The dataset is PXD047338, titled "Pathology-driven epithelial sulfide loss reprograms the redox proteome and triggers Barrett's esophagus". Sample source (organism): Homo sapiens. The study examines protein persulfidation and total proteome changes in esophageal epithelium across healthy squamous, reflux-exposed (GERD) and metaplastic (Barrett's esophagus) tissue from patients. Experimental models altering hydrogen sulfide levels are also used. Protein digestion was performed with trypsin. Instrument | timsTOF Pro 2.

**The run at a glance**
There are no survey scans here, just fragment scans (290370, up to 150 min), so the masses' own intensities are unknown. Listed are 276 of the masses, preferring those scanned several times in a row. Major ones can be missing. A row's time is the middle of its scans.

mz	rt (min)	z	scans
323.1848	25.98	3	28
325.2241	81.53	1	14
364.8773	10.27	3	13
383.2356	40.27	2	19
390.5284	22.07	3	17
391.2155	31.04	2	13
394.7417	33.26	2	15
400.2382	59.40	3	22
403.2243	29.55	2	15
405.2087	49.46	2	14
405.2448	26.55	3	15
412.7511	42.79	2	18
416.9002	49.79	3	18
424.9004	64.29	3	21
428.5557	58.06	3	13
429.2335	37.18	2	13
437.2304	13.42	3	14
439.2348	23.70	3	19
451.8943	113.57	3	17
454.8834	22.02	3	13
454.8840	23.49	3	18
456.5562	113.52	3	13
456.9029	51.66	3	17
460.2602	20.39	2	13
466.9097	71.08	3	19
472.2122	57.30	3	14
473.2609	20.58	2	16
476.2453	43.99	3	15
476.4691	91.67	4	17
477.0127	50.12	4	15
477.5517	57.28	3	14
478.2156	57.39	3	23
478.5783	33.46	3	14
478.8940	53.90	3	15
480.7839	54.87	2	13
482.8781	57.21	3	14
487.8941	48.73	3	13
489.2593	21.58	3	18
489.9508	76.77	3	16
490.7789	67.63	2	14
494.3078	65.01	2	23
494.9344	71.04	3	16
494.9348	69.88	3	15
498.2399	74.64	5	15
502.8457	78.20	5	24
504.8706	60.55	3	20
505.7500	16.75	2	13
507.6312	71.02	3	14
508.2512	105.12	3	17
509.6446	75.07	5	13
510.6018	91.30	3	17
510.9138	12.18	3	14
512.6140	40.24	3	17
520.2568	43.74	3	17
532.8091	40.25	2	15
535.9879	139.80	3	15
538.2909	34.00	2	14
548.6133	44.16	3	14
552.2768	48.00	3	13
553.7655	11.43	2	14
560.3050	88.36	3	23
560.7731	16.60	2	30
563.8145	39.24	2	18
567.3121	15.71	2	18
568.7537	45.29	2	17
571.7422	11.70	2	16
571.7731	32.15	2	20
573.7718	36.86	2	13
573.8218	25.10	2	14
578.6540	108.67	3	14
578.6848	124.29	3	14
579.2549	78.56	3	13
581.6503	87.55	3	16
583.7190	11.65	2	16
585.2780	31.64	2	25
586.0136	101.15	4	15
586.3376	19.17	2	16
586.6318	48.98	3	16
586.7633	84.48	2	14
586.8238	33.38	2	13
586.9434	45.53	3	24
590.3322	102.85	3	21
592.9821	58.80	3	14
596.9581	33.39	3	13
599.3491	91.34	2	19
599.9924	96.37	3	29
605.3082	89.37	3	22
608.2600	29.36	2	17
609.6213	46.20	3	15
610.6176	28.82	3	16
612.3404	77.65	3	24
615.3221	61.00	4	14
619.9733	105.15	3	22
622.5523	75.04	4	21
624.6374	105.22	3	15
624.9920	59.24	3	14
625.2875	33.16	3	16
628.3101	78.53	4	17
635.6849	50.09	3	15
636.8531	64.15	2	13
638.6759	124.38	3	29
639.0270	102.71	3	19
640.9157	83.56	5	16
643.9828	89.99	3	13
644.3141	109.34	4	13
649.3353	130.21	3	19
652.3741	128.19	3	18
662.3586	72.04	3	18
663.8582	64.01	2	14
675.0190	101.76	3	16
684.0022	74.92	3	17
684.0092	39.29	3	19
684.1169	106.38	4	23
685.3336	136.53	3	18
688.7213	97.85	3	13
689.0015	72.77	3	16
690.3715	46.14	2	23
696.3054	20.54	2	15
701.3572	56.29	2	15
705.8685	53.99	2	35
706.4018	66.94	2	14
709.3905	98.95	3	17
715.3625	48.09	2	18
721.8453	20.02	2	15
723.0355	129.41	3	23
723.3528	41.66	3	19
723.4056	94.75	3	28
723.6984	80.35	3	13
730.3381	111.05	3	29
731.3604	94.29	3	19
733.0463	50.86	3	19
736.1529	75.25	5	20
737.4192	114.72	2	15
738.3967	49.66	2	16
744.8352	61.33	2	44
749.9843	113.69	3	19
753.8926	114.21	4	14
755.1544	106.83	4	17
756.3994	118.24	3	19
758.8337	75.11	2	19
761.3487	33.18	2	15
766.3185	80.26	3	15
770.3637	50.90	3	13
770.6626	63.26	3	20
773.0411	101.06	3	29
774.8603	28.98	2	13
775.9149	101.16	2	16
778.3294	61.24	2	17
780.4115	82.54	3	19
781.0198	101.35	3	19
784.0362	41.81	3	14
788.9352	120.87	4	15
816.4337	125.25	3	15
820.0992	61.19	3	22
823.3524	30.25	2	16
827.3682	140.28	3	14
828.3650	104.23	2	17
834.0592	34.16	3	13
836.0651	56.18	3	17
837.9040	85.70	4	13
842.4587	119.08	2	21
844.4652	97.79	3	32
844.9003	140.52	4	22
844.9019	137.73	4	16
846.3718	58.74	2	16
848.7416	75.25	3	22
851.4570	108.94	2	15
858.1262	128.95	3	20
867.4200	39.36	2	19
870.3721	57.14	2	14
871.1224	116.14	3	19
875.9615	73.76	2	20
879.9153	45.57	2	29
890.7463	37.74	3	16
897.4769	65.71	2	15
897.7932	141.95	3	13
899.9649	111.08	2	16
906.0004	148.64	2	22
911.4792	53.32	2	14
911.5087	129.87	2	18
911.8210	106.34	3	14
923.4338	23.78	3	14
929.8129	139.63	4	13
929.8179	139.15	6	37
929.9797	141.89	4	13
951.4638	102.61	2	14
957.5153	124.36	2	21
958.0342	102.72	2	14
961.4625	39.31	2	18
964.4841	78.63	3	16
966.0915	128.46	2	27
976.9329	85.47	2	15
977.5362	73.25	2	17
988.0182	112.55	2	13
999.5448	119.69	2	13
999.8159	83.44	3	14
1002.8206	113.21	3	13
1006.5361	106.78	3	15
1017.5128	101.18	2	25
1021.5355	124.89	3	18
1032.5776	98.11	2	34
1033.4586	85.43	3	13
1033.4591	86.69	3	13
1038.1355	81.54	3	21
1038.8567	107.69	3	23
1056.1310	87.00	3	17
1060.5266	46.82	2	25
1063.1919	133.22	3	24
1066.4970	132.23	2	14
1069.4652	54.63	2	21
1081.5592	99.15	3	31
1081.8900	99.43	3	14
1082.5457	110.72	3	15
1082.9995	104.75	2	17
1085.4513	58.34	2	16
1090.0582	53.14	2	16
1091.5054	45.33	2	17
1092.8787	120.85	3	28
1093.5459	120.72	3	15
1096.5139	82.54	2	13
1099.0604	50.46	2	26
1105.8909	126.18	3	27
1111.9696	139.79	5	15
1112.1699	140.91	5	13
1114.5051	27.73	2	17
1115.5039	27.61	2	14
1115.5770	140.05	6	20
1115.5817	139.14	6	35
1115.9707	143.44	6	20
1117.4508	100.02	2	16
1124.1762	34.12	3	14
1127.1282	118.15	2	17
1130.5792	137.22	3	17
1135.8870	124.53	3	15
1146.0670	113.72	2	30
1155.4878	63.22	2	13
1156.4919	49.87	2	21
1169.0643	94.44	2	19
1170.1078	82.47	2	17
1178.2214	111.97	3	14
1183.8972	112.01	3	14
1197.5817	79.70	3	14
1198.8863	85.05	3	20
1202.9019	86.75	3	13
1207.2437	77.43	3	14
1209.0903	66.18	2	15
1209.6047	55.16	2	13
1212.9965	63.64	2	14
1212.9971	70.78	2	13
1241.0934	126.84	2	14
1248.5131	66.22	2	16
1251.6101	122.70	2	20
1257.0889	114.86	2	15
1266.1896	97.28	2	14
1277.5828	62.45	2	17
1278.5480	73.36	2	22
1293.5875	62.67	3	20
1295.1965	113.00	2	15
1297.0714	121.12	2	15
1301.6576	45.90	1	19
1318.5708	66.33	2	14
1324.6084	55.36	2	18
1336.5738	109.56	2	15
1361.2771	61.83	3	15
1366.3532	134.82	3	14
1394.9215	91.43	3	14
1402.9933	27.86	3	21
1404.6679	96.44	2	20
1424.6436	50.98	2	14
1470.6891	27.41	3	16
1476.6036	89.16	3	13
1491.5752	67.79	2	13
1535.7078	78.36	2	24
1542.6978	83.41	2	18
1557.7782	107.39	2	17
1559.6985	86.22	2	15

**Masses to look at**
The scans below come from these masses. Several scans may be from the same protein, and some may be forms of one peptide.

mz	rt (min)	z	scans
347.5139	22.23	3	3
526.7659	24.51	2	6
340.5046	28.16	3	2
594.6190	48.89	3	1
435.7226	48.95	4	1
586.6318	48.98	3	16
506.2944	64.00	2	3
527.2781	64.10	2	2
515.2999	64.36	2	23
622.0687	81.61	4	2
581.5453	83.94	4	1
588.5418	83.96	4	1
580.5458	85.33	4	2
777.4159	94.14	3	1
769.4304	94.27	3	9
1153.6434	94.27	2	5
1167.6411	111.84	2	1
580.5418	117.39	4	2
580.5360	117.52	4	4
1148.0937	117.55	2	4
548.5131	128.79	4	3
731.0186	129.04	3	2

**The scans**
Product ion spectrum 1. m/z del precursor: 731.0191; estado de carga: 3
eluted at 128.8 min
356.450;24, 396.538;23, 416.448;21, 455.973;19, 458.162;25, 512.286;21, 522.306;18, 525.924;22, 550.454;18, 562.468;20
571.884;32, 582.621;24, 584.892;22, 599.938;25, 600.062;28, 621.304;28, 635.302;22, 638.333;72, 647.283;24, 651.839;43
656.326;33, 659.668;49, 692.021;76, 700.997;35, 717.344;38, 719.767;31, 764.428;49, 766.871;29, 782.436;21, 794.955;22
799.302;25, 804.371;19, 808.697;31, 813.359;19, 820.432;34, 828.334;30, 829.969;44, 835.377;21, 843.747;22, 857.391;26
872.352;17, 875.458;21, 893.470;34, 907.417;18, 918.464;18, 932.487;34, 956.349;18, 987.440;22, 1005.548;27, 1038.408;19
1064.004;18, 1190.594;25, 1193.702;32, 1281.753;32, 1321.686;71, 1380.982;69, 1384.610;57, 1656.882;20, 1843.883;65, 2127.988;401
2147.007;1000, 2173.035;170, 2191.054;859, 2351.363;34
Fragment assignments: 522.306 -> y(4)+, 621.304 -> y(15)+++, 764.428 -> y(6)+, 835.377 -> b(14)++, 875.458 -> y(7)-H2O+, 893.470 -> y(7)+, 1843.883 -> y(15)-H2O+, 2191.054 -> p+
Putative peptide: TDLEM(+15.99)QIEGLKEELAYLR and an aluminium ion in place of three protons (+23.958 Da), position not fixed by the fragments
Conf.: toss-up
Not ruled out: none found
Protein: Keratin, type I cytoskeletal 16 (KRT16, P08779) (or a close relative), a common contaminant, if the peptide is right

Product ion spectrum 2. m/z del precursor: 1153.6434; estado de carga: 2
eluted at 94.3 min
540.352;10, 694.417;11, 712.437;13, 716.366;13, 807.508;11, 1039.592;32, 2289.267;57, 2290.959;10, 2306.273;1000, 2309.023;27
Fragment assignments: 540.352 -> b(5)+, 694.417 -> b(7)-H2O+, 712.437 -> b(7)+, 716.366 -> y(6)+, 807.508 -> b(8)-H2O+, 1039.592 -> y(9)+, 2306.273 -> p+
Putative peptide: NKIIAATIENAQPILQIDNAR
Conf.: toss-up
Not ruled out: none found
Protein: Keratin, type I cytoskeletal 16 (KRT16, P08779) (or a close relative), a common contaminant, if the peptide is right

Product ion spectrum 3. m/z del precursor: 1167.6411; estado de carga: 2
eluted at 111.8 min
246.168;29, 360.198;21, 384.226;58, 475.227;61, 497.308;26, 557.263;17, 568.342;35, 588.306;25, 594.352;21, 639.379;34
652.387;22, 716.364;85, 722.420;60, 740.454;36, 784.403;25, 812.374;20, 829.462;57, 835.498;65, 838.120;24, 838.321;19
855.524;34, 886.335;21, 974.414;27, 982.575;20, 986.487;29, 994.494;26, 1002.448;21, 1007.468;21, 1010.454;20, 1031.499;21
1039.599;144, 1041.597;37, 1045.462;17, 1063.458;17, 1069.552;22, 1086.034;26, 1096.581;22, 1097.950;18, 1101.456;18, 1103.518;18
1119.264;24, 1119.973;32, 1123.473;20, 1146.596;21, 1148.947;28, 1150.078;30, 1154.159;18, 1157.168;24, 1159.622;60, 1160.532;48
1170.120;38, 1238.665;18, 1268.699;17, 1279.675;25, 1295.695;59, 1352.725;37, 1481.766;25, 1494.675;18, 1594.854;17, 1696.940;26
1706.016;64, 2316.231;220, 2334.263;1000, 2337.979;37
Fragment assignments: 360.198 -> y(3)+, 384.226 -> b(3)+, 475.227 -> y(4)+, 497.308 -> b(4)+, 568.342 -> b(5)+, 588.306 -> y(5)+, 639.379 -> b(6)+, 716.364 -> y(6)+, 722.420 -> b(7)-H2O+, 829.462 -> y(7)+, 835.498 -> b(8)-H2O+, 982.575 -> b(9)+, 1039.599 -> y(9)+, 1096.581 -> b(10)+, 1238.665 -> y(11)+, 1295.695 -> b(12)+, 1352.725 -> y(12)+, 1481.766 -> y(13)+, 1594.854 -> y(14)+, 2334.263 -> p+
Putative peptide: NK(+27.99)IIAATIENAQPILQIDNAR
Conf.: toss-up
Not ruled out: (+27.99)-NKIIAATIENAQPILQIDNAR (long shot)
Too few site-determining ions to place the modification firmly.
Protein: Keratin, type I cytoskeletal 16 (KRT16, P08779) (or a close relative), a common contaminant

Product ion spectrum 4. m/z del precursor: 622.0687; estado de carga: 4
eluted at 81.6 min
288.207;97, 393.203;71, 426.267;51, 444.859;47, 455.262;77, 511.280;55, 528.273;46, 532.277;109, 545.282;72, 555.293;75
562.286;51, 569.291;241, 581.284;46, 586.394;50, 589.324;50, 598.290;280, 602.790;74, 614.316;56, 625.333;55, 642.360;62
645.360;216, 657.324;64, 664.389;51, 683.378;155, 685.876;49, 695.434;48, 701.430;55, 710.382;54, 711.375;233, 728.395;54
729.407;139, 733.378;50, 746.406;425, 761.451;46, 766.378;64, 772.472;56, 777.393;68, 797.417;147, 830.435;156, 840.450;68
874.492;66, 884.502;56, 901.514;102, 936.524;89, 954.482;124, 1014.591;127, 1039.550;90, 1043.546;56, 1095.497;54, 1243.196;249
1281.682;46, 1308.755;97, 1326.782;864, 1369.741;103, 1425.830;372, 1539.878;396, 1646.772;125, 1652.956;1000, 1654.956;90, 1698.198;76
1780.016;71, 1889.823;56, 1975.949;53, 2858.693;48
Fragment assignments: 288.207 -> y(2)+, 511.280 -> y(8)++, 532.277 -> y(4)+, 598.290 -> b(5)+, 602.790 -> b(10)++, 614.316 -> b(15)+++, 645.360 -> y(5)+, 683.378 -> a(6)+, 711.375 -> b(6)+, 728.395 -> y(6)-H2O+, 733.378 -> b(18)+++, 746.406 -> y(6)+, 766.378 -> y(12)++, 874.492 -> y(7)+, 954.482 -> b(8)+, 1043.546 -> y(17)-H2O++, 1281.682 -> y(10)+
Putative peptide: QRPSEIKDYSPYFKTIEDLR
Conf.: near certain
Not ruled out: none found
Protein: Keratin, type I cytoskeletal 16 (KRT16, P08779) (or a close relative), a common contaminant
Probably co-isolated: VILNVPSKLEADKIIGR [z=3] - 701.430 -> y(6)+, 1014.591 -> y(9)+, 1425.830 -> y(13)+, 1539.878 -> y(14)+, 1652.956 -> y(15)+

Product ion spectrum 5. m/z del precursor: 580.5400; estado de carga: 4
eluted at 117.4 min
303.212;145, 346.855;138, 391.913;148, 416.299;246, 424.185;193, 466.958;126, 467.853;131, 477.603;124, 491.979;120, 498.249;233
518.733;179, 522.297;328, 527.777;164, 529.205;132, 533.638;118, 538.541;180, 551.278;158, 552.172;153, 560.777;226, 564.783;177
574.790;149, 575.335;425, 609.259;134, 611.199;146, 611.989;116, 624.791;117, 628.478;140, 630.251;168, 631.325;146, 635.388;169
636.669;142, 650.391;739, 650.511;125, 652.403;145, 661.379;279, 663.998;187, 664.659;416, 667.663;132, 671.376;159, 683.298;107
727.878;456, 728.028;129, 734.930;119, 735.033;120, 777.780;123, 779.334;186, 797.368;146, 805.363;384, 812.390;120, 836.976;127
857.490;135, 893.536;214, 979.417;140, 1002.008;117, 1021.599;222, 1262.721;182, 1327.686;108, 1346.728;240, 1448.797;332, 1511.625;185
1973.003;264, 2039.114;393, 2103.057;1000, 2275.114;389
Fragment assignments: 303.212 -> y(2)+, 416.299 -> y(3)+, 498.249 -> y(16)++++, 575.335 -> y(9)++, 650.391 -> y(5)+, 663.998 -> y(16)+++, 836.976 -> y(14)-NH3++, 1262.721 -> y(10)+, 1448.797 -> y(12)+, 2103.057 -> y(17)+
Putative peptide: TDLEM(+15.99)QIEGLKEELAYLRK, carrying an aluminium ion in place of three protons (+23.958 Da) at an undetermined site
Conf.: long shot
Not ruled out: none found
Protein: Keratin, type I cytoskeletal 16 (KRT16, P08779) (or a close relative), a common contaminant, if the peptide is right

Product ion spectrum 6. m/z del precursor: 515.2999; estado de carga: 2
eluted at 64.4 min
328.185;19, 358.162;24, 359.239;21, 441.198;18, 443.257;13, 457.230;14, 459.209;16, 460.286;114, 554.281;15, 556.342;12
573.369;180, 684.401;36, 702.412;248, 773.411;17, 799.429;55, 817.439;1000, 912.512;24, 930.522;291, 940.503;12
Fragment assignments: 328.185 -> b(3)+, 358.162 -> internal LDE, 359.239 -> y(3)+, 443.257 -> y(4)-NH3+, 457.230 -> b(4)+, 459.209 -> internal DELT, 460.286 -> y(4)+, 556.342 -> y(5)-NH3+, 573.369 -> y(5)+, 684.401 -> y(6)-H2O+, 702.412 -> y(6)+, 799.429 -> y(7)-H2O+, 817.439 -> y(7)+, 912.512 -> y(8)-H2O+, 930.522 -> y(8)+
Putative peptide: VLDELTLAR
Conf.: near certain
Not ruled out: none found
Protein: Keratin, type I cytoskeletal 16 (KRT16, P08779) (or a close relative), a common contaminant

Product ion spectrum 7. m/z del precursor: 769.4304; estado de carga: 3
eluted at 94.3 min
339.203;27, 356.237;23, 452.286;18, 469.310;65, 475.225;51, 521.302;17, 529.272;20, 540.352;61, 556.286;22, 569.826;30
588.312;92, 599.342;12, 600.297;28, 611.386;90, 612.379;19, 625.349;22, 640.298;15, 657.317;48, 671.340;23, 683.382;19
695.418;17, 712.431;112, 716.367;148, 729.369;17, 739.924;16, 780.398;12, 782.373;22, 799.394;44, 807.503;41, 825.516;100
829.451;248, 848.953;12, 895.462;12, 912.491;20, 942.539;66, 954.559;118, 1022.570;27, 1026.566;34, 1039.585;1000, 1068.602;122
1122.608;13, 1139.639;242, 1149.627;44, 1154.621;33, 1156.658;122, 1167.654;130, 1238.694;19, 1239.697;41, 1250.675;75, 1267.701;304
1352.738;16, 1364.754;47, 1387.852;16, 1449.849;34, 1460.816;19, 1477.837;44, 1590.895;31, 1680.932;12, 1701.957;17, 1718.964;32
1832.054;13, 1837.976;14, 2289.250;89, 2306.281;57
Fragment assignments: 339.203 -> b(3)-NH3+, 452.286 -> b(4)-NH3+, 469.310 -> b(4)+, 475.225 -> y(4)+, 540.352 -> b(5)+, 588.312 -> y(5)+, 611.386 -> b(6)+, 625.349 -> b(12)-H2O++, 695.418 -> b(7)-NH3+, 712.431 -> b(7)+, 716.367 -> y(6)+, 807.503 -> b(8)-H2O+, 825.516 -> b(8)+, 829.451 -> y(7)+, 942.539 -> y(8)+, 954.559 -> b(9)+, 1022.570 -> y(9)-NH3+, 1039.585 -> y(9)+, 1068.602 -> b(10)+, 1122.608 -> b(11)-NH3+, 1139.639 -> b(11)+, 1149.627 -> y(10)-H2O+, 1167.654 -> y(10)+, 1238.694 -> y(11)+, 1239.697 -> a(12)+, 1250.675 -> b(12)-NH3+, 1267.701 -> b(12)+, 1352.738 -> y(12)+, 1364.754 -> b(13)+, 1449.849 -> a(14)+, 1460.816 -> b(14)-NH3+, 1477.837 -> b(14)+, 1590.895 -> b(15)+, 1701.957 -> b(16)-NH3+, 1718.964 -> b(16)+, 1832.054 -> b(17)+, 1837.976 -> y(17)+, 2306.281 -> p+
Putative peptide: NKIIAATIENAQPILQIDNAR
Conf.: near certain
Not ruled out: none found
Protein: Keratin, type I cytoskeletal 16 (KRT16, P08779) (or a close relative), a common contaminant

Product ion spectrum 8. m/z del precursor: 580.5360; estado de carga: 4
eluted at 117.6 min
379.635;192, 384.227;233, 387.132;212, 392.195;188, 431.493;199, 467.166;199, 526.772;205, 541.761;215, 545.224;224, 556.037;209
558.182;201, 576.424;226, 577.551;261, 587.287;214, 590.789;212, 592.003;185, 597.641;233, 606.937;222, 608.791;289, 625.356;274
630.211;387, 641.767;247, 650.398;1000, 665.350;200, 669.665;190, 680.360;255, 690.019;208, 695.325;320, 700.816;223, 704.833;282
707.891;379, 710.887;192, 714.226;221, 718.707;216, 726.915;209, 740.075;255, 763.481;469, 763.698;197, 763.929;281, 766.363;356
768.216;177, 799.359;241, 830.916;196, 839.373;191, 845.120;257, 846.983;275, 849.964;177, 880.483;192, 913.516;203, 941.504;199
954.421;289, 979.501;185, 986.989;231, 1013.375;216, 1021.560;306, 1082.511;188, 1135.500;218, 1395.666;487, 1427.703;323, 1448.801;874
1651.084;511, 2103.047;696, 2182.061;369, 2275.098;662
Fragment assignments: 630.211 -> b(5)+, 650.398 -> y(5)+, 763.481 -> y(6)+, 986.989 -> y(16)-NH3++, 1021.560 -> y(8)+, 1448.801 -> y(12)+, 2103.047 -> y(17)+
Putative peptide: TDLEM(+15.99)QIEGLKEELAYLRK with an aluminium ion in place of three protons (+23.958 Da) (unlocalised)
Conf.: toss-up
Not ruled out: none found
Protein: Keratin, type I cytoskeletal 16 (KRT16, P08779) (or a close relative), a common contaminant, if the peptide is right

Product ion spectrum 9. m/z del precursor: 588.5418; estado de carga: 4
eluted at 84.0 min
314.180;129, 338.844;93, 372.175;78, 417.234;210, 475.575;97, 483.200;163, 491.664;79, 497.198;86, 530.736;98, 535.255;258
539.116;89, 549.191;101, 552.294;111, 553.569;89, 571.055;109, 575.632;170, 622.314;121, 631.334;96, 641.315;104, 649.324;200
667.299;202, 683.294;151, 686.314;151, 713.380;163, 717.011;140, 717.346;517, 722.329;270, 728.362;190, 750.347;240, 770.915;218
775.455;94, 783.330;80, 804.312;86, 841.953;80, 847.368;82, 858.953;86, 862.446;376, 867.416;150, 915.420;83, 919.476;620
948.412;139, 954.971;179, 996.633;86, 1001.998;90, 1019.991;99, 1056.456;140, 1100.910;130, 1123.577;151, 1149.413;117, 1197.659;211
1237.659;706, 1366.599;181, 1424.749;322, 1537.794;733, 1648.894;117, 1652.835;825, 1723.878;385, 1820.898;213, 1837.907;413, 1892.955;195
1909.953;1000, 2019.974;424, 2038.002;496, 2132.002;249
Fragment assignments: 372.175 -> internal LEE, 475.575 -> y(10)+++, 862.446 -> y(13)++, 919.476 -> y(14)++, 954.971 -> y(15)++, 1424.749 -> y(10)+, 1537.794 -> y(11)+, 1652.835 -> y(12)+, 1723.878 -> y(13)+, 1820.898 -> y(14)-NH3+, 1837.907 -> y(14)+, 2019.974 -> y(16)-H2O+, 2038.002 -> y(16)+
Putative peptide: ALEEANADLEVKIRDW(+31.99)YQR
Conf.: long shot
Not ruled out: none found
Protein: Keratin, type I cytoskeletal 16 (KRT16, P08779) (or a close relative), a common contaminant, if the peptide is right

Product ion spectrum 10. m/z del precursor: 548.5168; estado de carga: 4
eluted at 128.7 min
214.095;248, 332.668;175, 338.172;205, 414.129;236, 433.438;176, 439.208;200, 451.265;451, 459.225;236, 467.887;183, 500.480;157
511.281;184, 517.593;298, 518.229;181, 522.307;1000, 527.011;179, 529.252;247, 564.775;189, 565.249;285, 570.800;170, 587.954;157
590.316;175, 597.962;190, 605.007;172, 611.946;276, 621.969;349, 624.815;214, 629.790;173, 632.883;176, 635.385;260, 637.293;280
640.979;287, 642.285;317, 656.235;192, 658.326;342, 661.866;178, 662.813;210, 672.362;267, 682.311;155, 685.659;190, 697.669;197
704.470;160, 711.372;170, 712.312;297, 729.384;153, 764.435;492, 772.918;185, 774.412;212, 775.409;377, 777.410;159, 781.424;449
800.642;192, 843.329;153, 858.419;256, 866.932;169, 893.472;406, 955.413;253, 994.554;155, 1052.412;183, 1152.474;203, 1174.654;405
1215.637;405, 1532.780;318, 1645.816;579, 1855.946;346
Fragment assignments: 451.265 -> y(3)+, 459.225 -> y(7)++, 518.229 -> internal LEM(+15.99)Q, 522.307 -> y(4)+, 570.800 -> y(9)-H2O++, 635.385 -> y(5)+, 729.384 -> y(12)++, 764.435 -> y(6)+, 858.419 -> y(14)-NH3++, 866.932 -> y(14)++, 1215.637 -> y(10)+
Putative peptide: TDLEM(+15.99)QIEGLKEELAYLR plus an aluminium ion in place of three protons (+23.958 Da), site not determined
Conf.: toss-up
Not ruled out: none found
Protein: Keratin, type I cytoskeletal 16 (KRT16, P08779) (or a close relative), a common contaminant, if the peptide is right

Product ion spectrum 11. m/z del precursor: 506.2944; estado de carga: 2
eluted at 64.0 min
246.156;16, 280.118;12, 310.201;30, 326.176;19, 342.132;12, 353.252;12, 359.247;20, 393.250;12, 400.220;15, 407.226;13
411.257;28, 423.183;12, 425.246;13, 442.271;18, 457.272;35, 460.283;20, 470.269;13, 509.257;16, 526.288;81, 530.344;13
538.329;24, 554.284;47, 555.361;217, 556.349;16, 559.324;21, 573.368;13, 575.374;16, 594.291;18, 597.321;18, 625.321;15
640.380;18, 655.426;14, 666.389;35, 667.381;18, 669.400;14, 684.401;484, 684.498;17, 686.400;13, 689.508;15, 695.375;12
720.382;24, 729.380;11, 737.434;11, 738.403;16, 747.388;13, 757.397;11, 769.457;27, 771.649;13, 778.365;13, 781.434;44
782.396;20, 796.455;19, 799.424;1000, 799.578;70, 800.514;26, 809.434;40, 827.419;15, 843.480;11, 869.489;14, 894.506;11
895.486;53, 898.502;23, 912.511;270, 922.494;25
Fragment assignments: no ion series assigned
Putative peptide: no reliable match

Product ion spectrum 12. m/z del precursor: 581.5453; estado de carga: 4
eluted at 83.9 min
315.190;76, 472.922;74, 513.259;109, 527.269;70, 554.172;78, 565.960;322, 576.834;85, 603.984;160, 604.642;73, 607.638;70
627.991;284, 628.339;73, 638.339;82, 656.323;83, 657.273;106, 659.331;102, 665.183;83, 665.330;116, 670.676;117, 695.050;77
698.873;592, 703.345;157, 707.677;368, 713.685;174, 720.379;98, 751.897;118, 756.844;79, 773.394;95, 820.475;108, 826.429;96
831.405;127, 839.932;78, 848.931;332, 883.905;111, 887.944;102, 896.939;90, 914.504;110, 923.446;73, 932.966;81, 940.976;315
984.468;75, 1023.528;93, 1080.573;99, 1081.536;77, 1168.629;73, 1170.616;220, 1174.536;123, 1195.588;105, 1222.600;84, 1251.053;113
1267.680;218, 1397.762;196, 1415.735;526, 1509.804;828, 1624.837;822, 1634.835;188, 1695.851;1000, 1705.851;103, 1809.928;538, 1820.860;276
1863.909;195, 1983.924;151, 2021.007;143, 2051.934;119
Fragment assignments: 565.960 -> y(13)+++, 603.984 -> y(14)+++, 656.323 -> y(4)+, 670.676 -> y(16)+++, 698.873 -> b(13)++, 713.685 -> y(17)+++, 839.932 -> y(13)-NH3++, 896.939 -> y(14)-NH3++, 940.976 -> y(15)++, 1168.629 -> y(8)+, 1267.680 -> y(9)+, 1509.804 -> y(11)+, 1624.837 -> y(12)+, 1695.851 -> y(13)+, 1809.928 -> y(14)+, 1863.909 -> y(15)-NH3+, 2021.007 -> b(17)+
Putative peptide: ALEEANADLEVKIRDW(+3.99)YQR
Conf.: likely
Not ruled out: none found
Protein: Keratin, type I cytoskeletal 16 (KRT16, P08779) (or a close relative), a common contaminant, if the peptide is right

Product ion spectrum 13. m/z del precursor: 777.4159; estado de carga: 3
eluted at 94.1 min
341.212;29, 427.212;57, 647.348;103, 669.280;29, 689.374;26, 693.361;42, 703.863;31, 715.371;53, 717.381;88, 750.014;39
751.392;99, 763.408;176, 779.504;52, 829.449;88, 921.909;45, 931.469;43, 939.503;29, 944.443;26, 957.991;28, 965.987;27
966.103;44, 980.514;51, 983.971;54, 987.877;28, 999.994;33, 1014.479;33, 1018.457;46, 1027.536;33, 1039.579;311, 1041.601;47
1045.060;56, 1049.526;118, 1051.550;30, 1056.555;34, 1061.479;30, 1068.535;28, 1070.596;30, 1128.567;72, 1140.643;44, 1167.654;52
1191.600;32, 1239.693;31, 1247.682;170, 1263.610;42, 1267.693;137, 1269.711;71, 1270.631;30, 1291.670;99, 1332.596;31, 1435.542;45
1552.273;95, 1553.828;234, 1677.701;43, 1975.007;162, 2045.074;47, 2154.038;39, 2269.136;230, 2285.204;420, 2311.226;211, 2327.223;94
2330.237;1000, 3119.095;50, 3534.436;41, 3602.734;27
Fragment assignments: no ion series assigned
Putative peptide: not identified

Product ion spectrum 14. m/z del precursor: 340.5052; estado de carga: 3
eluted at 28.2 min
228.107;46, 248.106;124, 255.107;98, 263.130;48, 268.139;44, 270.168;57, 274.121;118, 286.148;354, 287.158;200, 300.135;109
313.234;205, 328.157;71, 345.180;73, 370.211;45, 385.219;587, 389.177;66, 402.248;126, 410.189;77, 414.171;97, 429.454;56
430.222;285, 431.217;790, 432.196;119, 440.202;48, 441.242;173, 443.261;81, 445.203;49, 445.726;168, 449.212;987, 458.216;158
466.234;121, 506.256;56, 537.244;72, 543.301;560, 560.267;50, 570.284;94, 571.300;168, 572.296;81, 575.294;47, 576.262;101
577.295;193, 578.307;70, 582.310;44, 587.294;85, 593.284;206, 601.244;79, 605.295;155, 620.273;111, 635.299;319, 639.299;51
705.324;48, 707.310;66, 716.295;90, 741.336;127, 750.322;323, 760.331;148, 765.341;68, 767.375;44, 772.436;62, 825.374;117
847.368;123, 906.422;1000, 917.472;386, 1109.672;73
Fragment assignments: 268.139 -> y(2)-H2O+, 286.148 -> y(2)+, 385.219 -> b(3)+, 445.203 -> y(6)-NH3++, 449.212 -> y(3)+, 458.216 -> internal RDW, 543.301 -> a(4)+, 571.300 -> b(4)+, 635.299 -> y(4)+, 750.322 -> y(5)+, 906.422 -> y(6)+
Putative peptide: IRDWYQ(-17.03)R
Conf.: likely
Not ruled out: none found
Protein: Keratin, type I cytoskeletal 16 (KRT16, P08779) (or a close relative), a common contaminant, if the peptide is right

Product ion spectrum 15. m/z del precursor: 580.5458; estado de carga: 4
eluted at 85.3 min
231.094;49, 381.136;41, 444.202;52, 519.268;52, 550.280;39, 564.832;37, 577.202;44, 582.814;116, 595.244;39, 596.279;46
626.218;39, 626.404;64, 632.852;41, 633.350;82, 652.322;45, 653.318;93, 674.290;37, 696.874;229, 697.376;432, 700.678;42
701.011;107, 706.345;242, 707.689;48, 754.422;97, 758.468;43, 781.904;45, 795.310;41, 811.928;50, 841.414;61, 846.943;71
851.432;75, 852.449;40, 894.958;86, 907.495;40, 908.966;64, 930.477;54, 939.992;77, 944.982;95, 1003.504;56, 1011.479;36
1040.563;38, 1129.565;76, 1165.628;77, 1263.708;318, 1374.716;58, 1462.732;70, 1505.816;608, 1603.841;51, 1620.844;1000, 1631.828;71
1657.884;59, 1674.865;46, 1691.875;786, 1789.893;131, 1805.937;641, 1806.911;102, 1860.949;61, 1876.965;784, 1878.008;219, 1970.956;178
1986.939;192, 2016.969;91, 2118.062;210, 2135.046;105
Fragment assignments: 582.814 -> y(8)++, 652.322 -> y(4)+, 696.874 -> y(10)++, 894.958 -> y(14)-NH3++, 930.477 -> y(15)-NH3++, 1003.504 -> y(16)++, 1263.708 -> y(9)+, 1374.716 -> y(10)-H2O+, 1505.816 -> y(11)+, 1603.841 -> y(12)-NH3+, 1620.844 -> y(12)+, 1674.865 -> y(13)-NH3+, 1691.875 -> y(13)+, 1805.937 -> y(14)+, 1876.965 -> y(15)+, 2016.969 -> b(17)+, 2135.046 -> y(17)+
Putative peptide: ALEEANADLEVKIRDWYQR
Conf.: near certain
Not ruled out: none found
Protein: Keratin, type I cytoskeletal 16 (KRT16, P08779) (or a close relative), a common contaminant

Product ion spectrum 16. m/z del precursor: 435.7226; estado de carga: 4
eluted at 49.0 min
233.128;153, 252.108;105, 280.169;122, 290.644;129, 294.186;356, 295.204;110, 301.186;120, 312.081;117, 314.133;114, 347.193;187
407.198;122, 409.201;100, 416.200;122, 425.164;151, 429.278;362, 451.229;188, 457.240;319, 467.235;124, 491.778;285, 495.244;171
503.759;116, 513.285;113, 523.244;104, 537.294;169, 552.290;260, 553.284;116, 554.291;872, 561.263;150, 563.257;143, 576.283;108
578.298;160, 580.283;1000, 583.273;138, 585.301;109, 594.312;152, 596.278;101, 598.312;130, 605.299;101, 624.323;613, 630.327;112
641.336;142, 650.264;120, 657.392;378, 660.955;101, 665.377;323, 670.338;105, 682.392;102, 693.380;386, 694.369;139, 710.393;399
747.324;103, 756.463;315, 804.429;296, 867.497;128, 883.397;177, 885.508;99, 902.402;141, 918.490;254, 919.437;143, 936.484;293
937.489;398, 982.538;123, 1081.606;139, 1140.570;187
Fragment assignments: 290.644 -> b(5)++, 294.186 -> y(2)+, 347.193 -> b(6)++, 457.240 -> y(3)+, 552.290 -> a(5)+, 554.291 -> y(4)+, 563.257 -> b(5)-NH3+, 580.283 -> b(5)+, 641.336 -> y(5)+, 665.377 -> a(6)+, 693.380 -> b(6)+, 804.429 -> b(7)-NH3+, 902.402 -> y(7)-NH3+, 918.490 -> b(8)-H2O+, 919.437 -> y(7)+, 936.484 -> b(8)+
Putative peptide: QRPS(-18.01)EIKDYSPYFK
Conf.: toss-up
Not ruled out: QRPSE(-18.01)IKDYSPYFK (long shot)
Too few site-determining ions to place the modification firmly.
Protein: Keratin, type I cytoskeletal 16 (KRT16, P08779) (or a close relative), a common contaminant

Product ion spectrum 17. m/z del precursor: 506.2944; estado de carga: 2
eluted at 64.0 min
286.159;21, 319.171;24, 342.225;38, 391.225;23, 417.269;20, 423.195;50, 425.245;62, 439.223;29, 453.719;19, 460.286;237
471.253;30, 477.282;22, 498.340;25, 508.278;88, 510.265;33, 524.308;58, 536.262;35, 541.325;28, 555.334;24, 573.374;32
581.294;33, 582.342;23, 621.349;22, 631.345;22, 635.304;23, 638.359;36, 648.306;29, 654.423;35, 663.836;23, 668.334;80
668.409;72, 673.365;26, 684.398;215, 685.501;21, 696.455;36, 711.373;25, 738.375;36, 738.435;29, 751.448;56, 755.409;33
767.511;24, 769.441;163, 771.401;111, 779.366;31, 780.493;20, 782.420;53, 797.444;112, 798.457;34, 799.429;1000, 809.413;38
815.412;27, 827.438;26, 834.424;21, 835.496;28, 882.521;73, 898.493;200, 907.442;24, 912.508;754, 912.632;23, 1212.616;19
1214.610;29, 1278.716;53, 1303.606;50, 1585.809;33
Against scan 6, this peptide measures about 18.01 Da lighter. Recurring here: that scan's y(4)+ and y(5)+. Moved by the same mass: scan 6's b(4)+ to 439.223, y(6)+ to 684.398, y(7)+ to 799.429, y(8)+ to 912.508.
Fragment assignments: 439.223 -> b(4)+, 460.286 -> y(4)+, 573.374 -> y(5)+, 684.398 -> y(6)+, 799.429 -> y(7)+, 912.508 -> y(8)+
Putative peptide: VLDE(-18.01)LTLAR
Conf.: very likely
Not ruled out: none found
Protein: Keratin, type I cytoskeletal 16 (KRT16, P08779) (or a close relative), a common contaminant

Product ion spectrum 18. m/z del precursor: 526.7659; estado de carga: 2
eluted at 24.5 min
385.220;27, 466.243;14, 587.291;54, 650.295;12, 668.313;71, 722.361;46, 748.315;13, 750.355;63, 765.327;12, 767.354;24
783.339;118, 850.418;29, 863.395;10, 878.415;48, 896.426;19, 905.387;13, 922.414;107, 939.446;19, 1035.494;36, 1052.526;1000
Fragment assignments: 385.220 -> b(3)+, 466.243 -> y(3)+, 587.291 -> b(4)+, 668.313 -> y(4)+, 722.361 -> a(5)+, 750.355 -> b(5)+, 765.327 -> y(5)-H2O+, 783.339 -> y(5)+, 850.418 -> a(6)+, 878.415 -> b(6)+, 922.414 -> y(6)-NH3+, 939.446 -> y(6)+, 1052.526 -> p+
Putative peptide: IRDW(+15.99)YQR
Conf.: very likely
Not ruled out: none found
Protein: Keratin, type I cytoskeletal 16 (KRT16, P08779) (or a close relative), a common contaminant

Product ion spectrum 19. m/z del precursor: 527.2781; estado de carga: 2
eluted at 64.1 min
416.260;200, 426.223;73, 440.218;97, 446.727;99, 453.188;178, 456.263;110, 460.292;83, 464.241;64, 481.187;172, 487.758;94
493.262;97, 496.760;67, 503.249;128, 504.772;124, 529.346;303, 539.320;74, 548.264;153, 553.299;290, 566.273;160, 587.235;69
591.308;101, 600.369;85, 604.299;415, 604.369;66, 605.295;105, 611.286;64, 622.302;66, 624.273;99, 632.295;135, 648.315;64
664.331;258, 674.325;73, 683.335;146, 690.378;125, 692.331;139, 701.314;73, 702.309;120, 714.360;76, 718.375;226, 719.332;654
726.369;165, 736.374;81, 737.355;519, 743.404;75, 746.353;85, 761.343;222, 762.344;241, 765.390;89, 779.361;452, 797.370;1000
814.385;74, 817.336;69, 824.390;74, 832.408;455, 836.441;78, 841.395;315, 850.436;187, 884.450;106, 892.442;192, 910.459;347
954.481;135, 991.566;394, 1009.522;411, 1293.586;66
Fragment assignments: 453.188 -> a(4)+, 460.292 -> y(4)+, 481.187 -> b(4)+, 726.369 -> y(6)+, 841.395 -> y(7)+, 954.481 -> y(8)+
Putative peptide: VLDELTLAR and an aluminium ion in place of three protons (+23.958 Da), position not fixed by the fragments
Conf.: toss-up
Not ruled out: none found
Protein: Keratin, type I cytoskeletal 16 (KRT16, P08779) (or a close relative), a common contaminant, if the peptide is right

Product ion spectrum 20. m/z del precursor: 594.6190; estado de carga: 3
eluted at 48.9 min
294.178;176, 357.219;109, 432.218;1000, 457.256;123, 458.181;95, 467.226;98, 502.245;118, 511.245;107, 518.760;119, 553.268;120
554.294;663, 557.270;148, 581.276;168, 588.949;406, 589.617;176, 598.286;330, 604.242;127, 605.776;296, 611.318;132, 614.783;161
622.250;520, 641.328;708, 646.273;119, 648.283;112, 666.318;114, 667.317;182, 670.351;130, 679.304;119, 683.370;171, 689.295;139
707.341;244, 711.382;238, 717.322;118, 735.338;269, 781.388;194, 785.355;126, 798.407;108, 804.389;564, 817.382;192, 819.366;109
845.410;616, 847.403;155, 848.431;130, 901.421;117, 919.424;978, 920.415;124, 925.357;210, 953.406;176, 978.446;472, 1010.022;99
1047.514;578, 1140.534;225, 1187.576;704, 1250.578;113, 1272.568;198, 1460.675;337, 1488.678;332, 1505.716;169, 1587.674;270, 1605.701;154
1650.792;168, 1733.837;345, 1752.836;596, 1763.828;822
Fragment assignments: 294.178 -> y(2)+, 432.218 -> b(7)++, 554.294 -> y(4)+, 588.949 -> p-NH3+++, 604.242 -> b(5)-H2O+, 605.776 -> b(10)-H2O++, 614.783 -> b(10)++, 622.250 -> b(5)+, 641.328 -> y(5)+, 707.341 -> a(6)+, 717.322 -> b(6)-H2O+, 735.338 -> b(6)+, 804.389 -> y(6)+, 845.410 -> b(7)-H2O+, 901.421 -> y(7)-H2O+, 919.424 -> y(7)+, 978.446 -> b(8)+, 1047.514 -> y(8)+, 1460.675 -> a(12)+, 1488.678 -> b(12)+
Putative peptide: QRPSEIKDYSPYFK with an aluminium ion in place of three protons (+23.958 Da) (unlocalised)
Conf.: very likely
Not ruled out: none found
Protein: Keratin, type I cytoskeletal 16 (KRT16, P08779) (or a close relative), a common contaminant

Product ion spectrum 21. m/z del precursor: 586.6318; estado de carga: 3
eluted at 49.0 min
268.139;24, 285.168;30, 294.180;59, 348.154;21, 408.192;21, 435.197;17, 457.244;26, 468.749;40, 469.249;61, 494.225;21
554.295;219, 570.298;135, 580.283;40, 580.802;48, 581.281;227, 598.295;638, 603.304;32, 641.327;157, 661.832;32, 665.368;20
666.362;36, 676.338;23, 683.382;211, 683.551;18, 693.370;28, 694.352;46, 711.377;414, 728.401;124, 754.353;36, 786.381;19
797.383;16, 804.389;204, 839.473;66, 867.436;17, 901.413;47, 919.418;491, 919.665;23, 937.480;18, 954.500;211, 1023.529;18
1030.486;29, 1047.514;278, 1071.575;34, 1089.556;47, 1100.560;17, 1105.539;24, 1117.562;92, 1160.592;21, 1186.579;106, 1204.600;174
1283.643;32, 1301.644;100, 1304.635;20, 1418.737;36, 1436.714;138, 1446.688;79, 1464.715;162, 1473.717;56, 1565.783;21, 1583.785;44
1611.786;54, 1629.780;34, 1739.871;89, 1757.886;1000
Against scan 20, this peptide measures about 23.96 Da lighter. The peaks in common include that scan's y(2)+, y(4)+, y(5)+, y(6)+, y(7)+ and y(8)+. Moved by the same mass: that scan's b(5)+ to 598.295, b(6)+ to 711.377, b(8)+ to 954.500, b(12)+ to 1464.715.
Fragment assignments: 268.139 -> b(2)-NH3+, 285.168 -> b(2)+, 294.180 -> y(2)+, 348.154 -> internal YSP, 408.192 -> internal PYF, 457.244 -> y(3)+, 468.749 -> b(8)-H2O++, 469.249 -> b(4)+, 494.225 -> internal KDYS, 554.295 -> y(4)+, 570.298 -> a(5)+, 580.283 -> b(5)-H2O+, 580.802 -> y(9)++, 598.295 -> b(5)+, 641.327 -> y(5)+, 683.382 -> a(6)+, 693.370 -> b(6)-H2O+, 694.352 -> b(6)-NH3+, 711.377 -> b(6)+, 786.381 -> y(6)-H2O+, 797.383 -> b(13)-H2O++, 804.389 -> y(6)+, 839.473 -> b(7)+, 901.413 -> y(7)-H2O+, 919.418 -> y(7)+, 937.480 -> b(8)-NH3+, 954.500 -> b(8)+, 1030.486 -> y(8)-NH3+, 1047.514 -> y(8)+, 1117.562 -> b(9)+, 1160.592 -> y(9)+, 1186.579 -> b(10)-H2O+, 1204.600 -> b(10)+, 1283.643 -> b(11)-H2O+, 1301.644 -> b(11)+, 1436.714 -> a(12)+, 1446.688 -> b(12)-H2O+, 1464.715 -> b(12)+, 1473.717 -> y(12)+, 1583.785 -> a(13)+, 1611.786 -> b(13)+, 1757.886 -> p+
Putative peptide: QRPSEIKDYSPYFK
Conf.: near certain
Not ruled out: none found
Protein: Keratin, type I cytoskeletal 16 (KRT16, P08779) (or a close relative), a common contaminant

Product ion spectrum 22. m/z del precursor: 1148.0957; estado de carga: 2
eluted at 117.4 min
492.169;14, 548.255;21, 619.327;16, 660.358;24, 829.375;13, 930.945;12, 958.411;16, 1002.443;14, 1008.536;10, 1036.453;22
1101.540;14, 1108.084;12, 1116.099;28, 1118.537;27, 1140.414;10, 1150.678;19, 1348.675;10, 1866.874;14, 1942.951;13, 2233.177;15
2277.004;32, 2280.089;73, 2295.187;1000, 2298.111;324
Fragment assignments: 829.375 -> b(7)-H2O+, 958.411 -> b(8)-H2O+, 1116.099 -> p-CH4SO++, 2295.187 -> p+
Putative peptide: TDLEM(+15.99)QIEGLKEELAYLRK
Conf.: toss-up
Not ruled out: none found
Protein: Keratin, type I cytoskeletal 16 (KRT16, P08779) (or a close relative), a common contaminant, if the peptide is right

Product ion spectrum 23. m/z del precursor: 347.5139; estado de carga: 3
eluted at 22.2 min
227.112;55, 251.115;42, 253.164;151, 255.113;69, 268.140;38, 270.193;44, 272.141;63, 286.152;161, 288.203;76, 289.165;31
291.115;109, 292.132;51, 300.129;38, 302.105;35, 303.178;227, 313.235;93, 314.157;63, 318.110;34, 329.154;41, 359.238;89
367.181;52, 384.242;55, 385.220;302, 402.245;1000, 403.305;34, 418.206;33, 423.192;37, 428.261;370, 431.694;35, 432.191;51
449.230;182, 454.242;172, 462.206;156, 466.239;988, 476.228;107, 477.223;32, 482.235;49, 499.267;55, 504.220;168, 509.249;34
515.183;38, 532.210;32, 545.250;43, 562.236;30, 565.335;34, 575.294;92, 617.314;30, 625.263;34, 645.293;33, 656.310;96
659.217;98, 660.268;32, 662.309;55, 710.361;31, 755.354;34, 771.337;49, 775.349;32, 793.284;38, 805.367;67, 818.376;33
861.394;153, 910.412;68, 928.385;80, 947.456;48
Compared with scan 18, this peptide measures about 12.00 Da lighter. The peaks in common include scan 18's b(3)+ and y(3)+. Moved by the same mass: that scan's b(4)+ to 575.294, y(4)+ to 656.310, y(5)+ to 771.337.
Fragment assignments: 253.164 -> b(2)-NH3+, 270.193 -> b(2)+, 286.152 -> y(2)-NH3+, 303.178 -> y(2)+, 385.220 -> b(3)+, 466.239 -> y(3)+, 575.294 -> b(4)+, 656.310 -> y(4)+, 771.337 -> y(5)+, 910.412 -> y(6)-NH3+
Putative peptide: IRDW(+3.99)YQR
Conf.: very likely
Not ruled out: none found
Protein: Keratin, type I cytoskeletal 16 (KRT16, P08779) (or a close relative), a common contaminant

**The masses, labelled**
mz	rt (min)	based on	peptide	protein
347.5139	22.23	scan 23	IRDW(+3.99)YQR	KRT16 (or a close relative), a contaminant
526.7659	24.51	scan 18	IRDW(+15.99)YQR	KRT16 (or a close relative), a contaminant
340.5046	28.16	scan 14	IRDWYQ(-17.03)R (uncertain)	KRT16 (or a close relative), a contaminant, if the peptide is right
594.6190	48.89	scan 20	QRPSEIKDYSPYFK and an aluminium ion in place of three protons (+23.958 Da), position not fixed by the fragments	KRT16 (or a close relative), a contaminant
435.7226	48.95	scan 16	QRPS(-18.01)EIKDYSPYFK (site uncertain)	KRT16 (or a close relative), a contaminant
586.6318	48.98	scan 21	QRPSEIKDYSPYFK	KRT16 (or a close relative), a contaminant
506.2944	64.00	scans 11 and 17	VLDE(-18.01)LTLAR	KRT16 (or a close relative), a contaminant
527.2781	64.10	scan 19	VLDELTLAR and an aluminium ion in place of three protons (+23.958 Da), position not fixed by the fragments (only a guess)	KRT16 (or a close relative), a contaminant, if the peptide is right
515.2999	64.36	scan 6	VLDELTLAR	KRT16 (or a close relative), a contaminant
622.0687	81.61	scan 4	QRPSEIKDYSPYFKTIEDLR	KRT16 (or a close relative), a contaminant
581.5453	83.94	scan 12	ALEEANADLEVKIRDW(+3.99)YQR (uncertain)	KRT16 (or a close relative), a contaminant, if the peptide is right
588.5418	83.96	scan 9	ALEEANADLEVKIRDW(+31.99)YQR (only a guess)	KRT16 (or a close relative), a contaminant, if the peptide is right
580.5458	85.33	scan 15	ALEEANADLEVKIRDWYQR	KRT16 (or a close relative), a contaminant
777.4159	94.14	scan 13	unknown	-
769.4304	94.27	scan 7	NKIIAATIENAQPILQIDNAR	KRT16 (or a close relative), a contaminant
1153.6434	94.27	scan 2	NKIIAATIENAQPILQIDNAR (uncertain)	KRT16 (or a close relative), a contaminant, if the peptide is right
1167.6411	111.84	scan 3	NK(+27.99)IIAATIENAQPILQIDNAR (site uncertain)	KRT16 (or a close relative), a contaminant
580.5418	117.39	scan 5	TDLEM(+15.99)QIEGLKEELAYLRK and an aluminium ion in place of three protons (+23.958 Da), position not fixed by the fragments (only a guess)	KRT16 (or a close relative), a contaminant, if the peptide is right
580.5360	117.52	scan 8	TDLEM(+15.99)QIEGLKEELAYLRK with an aluminium ion in place of three protons (+23.958 Da) (unlocalised) (only a guess)	KRT16 (or a close relative), a contaminant, if the peptide is right
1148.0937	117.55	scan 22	TDLEM(+15.99)QIEGLKEELAYLRK (uncertain)	KRT16 (or a close relative), a contaminant, if the peptide is right
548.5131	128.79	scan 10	TDLEM(+15.99)QIEGLKEELAYLR + an aluminium ion in place of three protons (+23.958 Da) (site open) (only a guess)	KRT16 (or a close relative), a contaminant, if the peptide is right
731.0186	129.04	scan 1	TDLEM(+15.99)QIEGLKEELAYLR with an aluminium ion in place of three protons (+23.958 Da); the site is not settled (only a guess)	KRT16 (or a close relative), a contaminant, if the peptide is right

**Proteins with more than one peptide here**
- Scans 3, 4, 6, 7, 15, 16, 17, 18, 20, 21 and 23: 6 peptides of Keratin, type I cytoskeletal 16 (KRT16, P08779), a common contaminant. These scans cover residues 137-196 and 226-234 of its 473 residues. 3 of the peptides could also come from a close relative. Scans 1, 2, 5, 8, 9, 10, 12, 14, 19 and 22 may belong here too.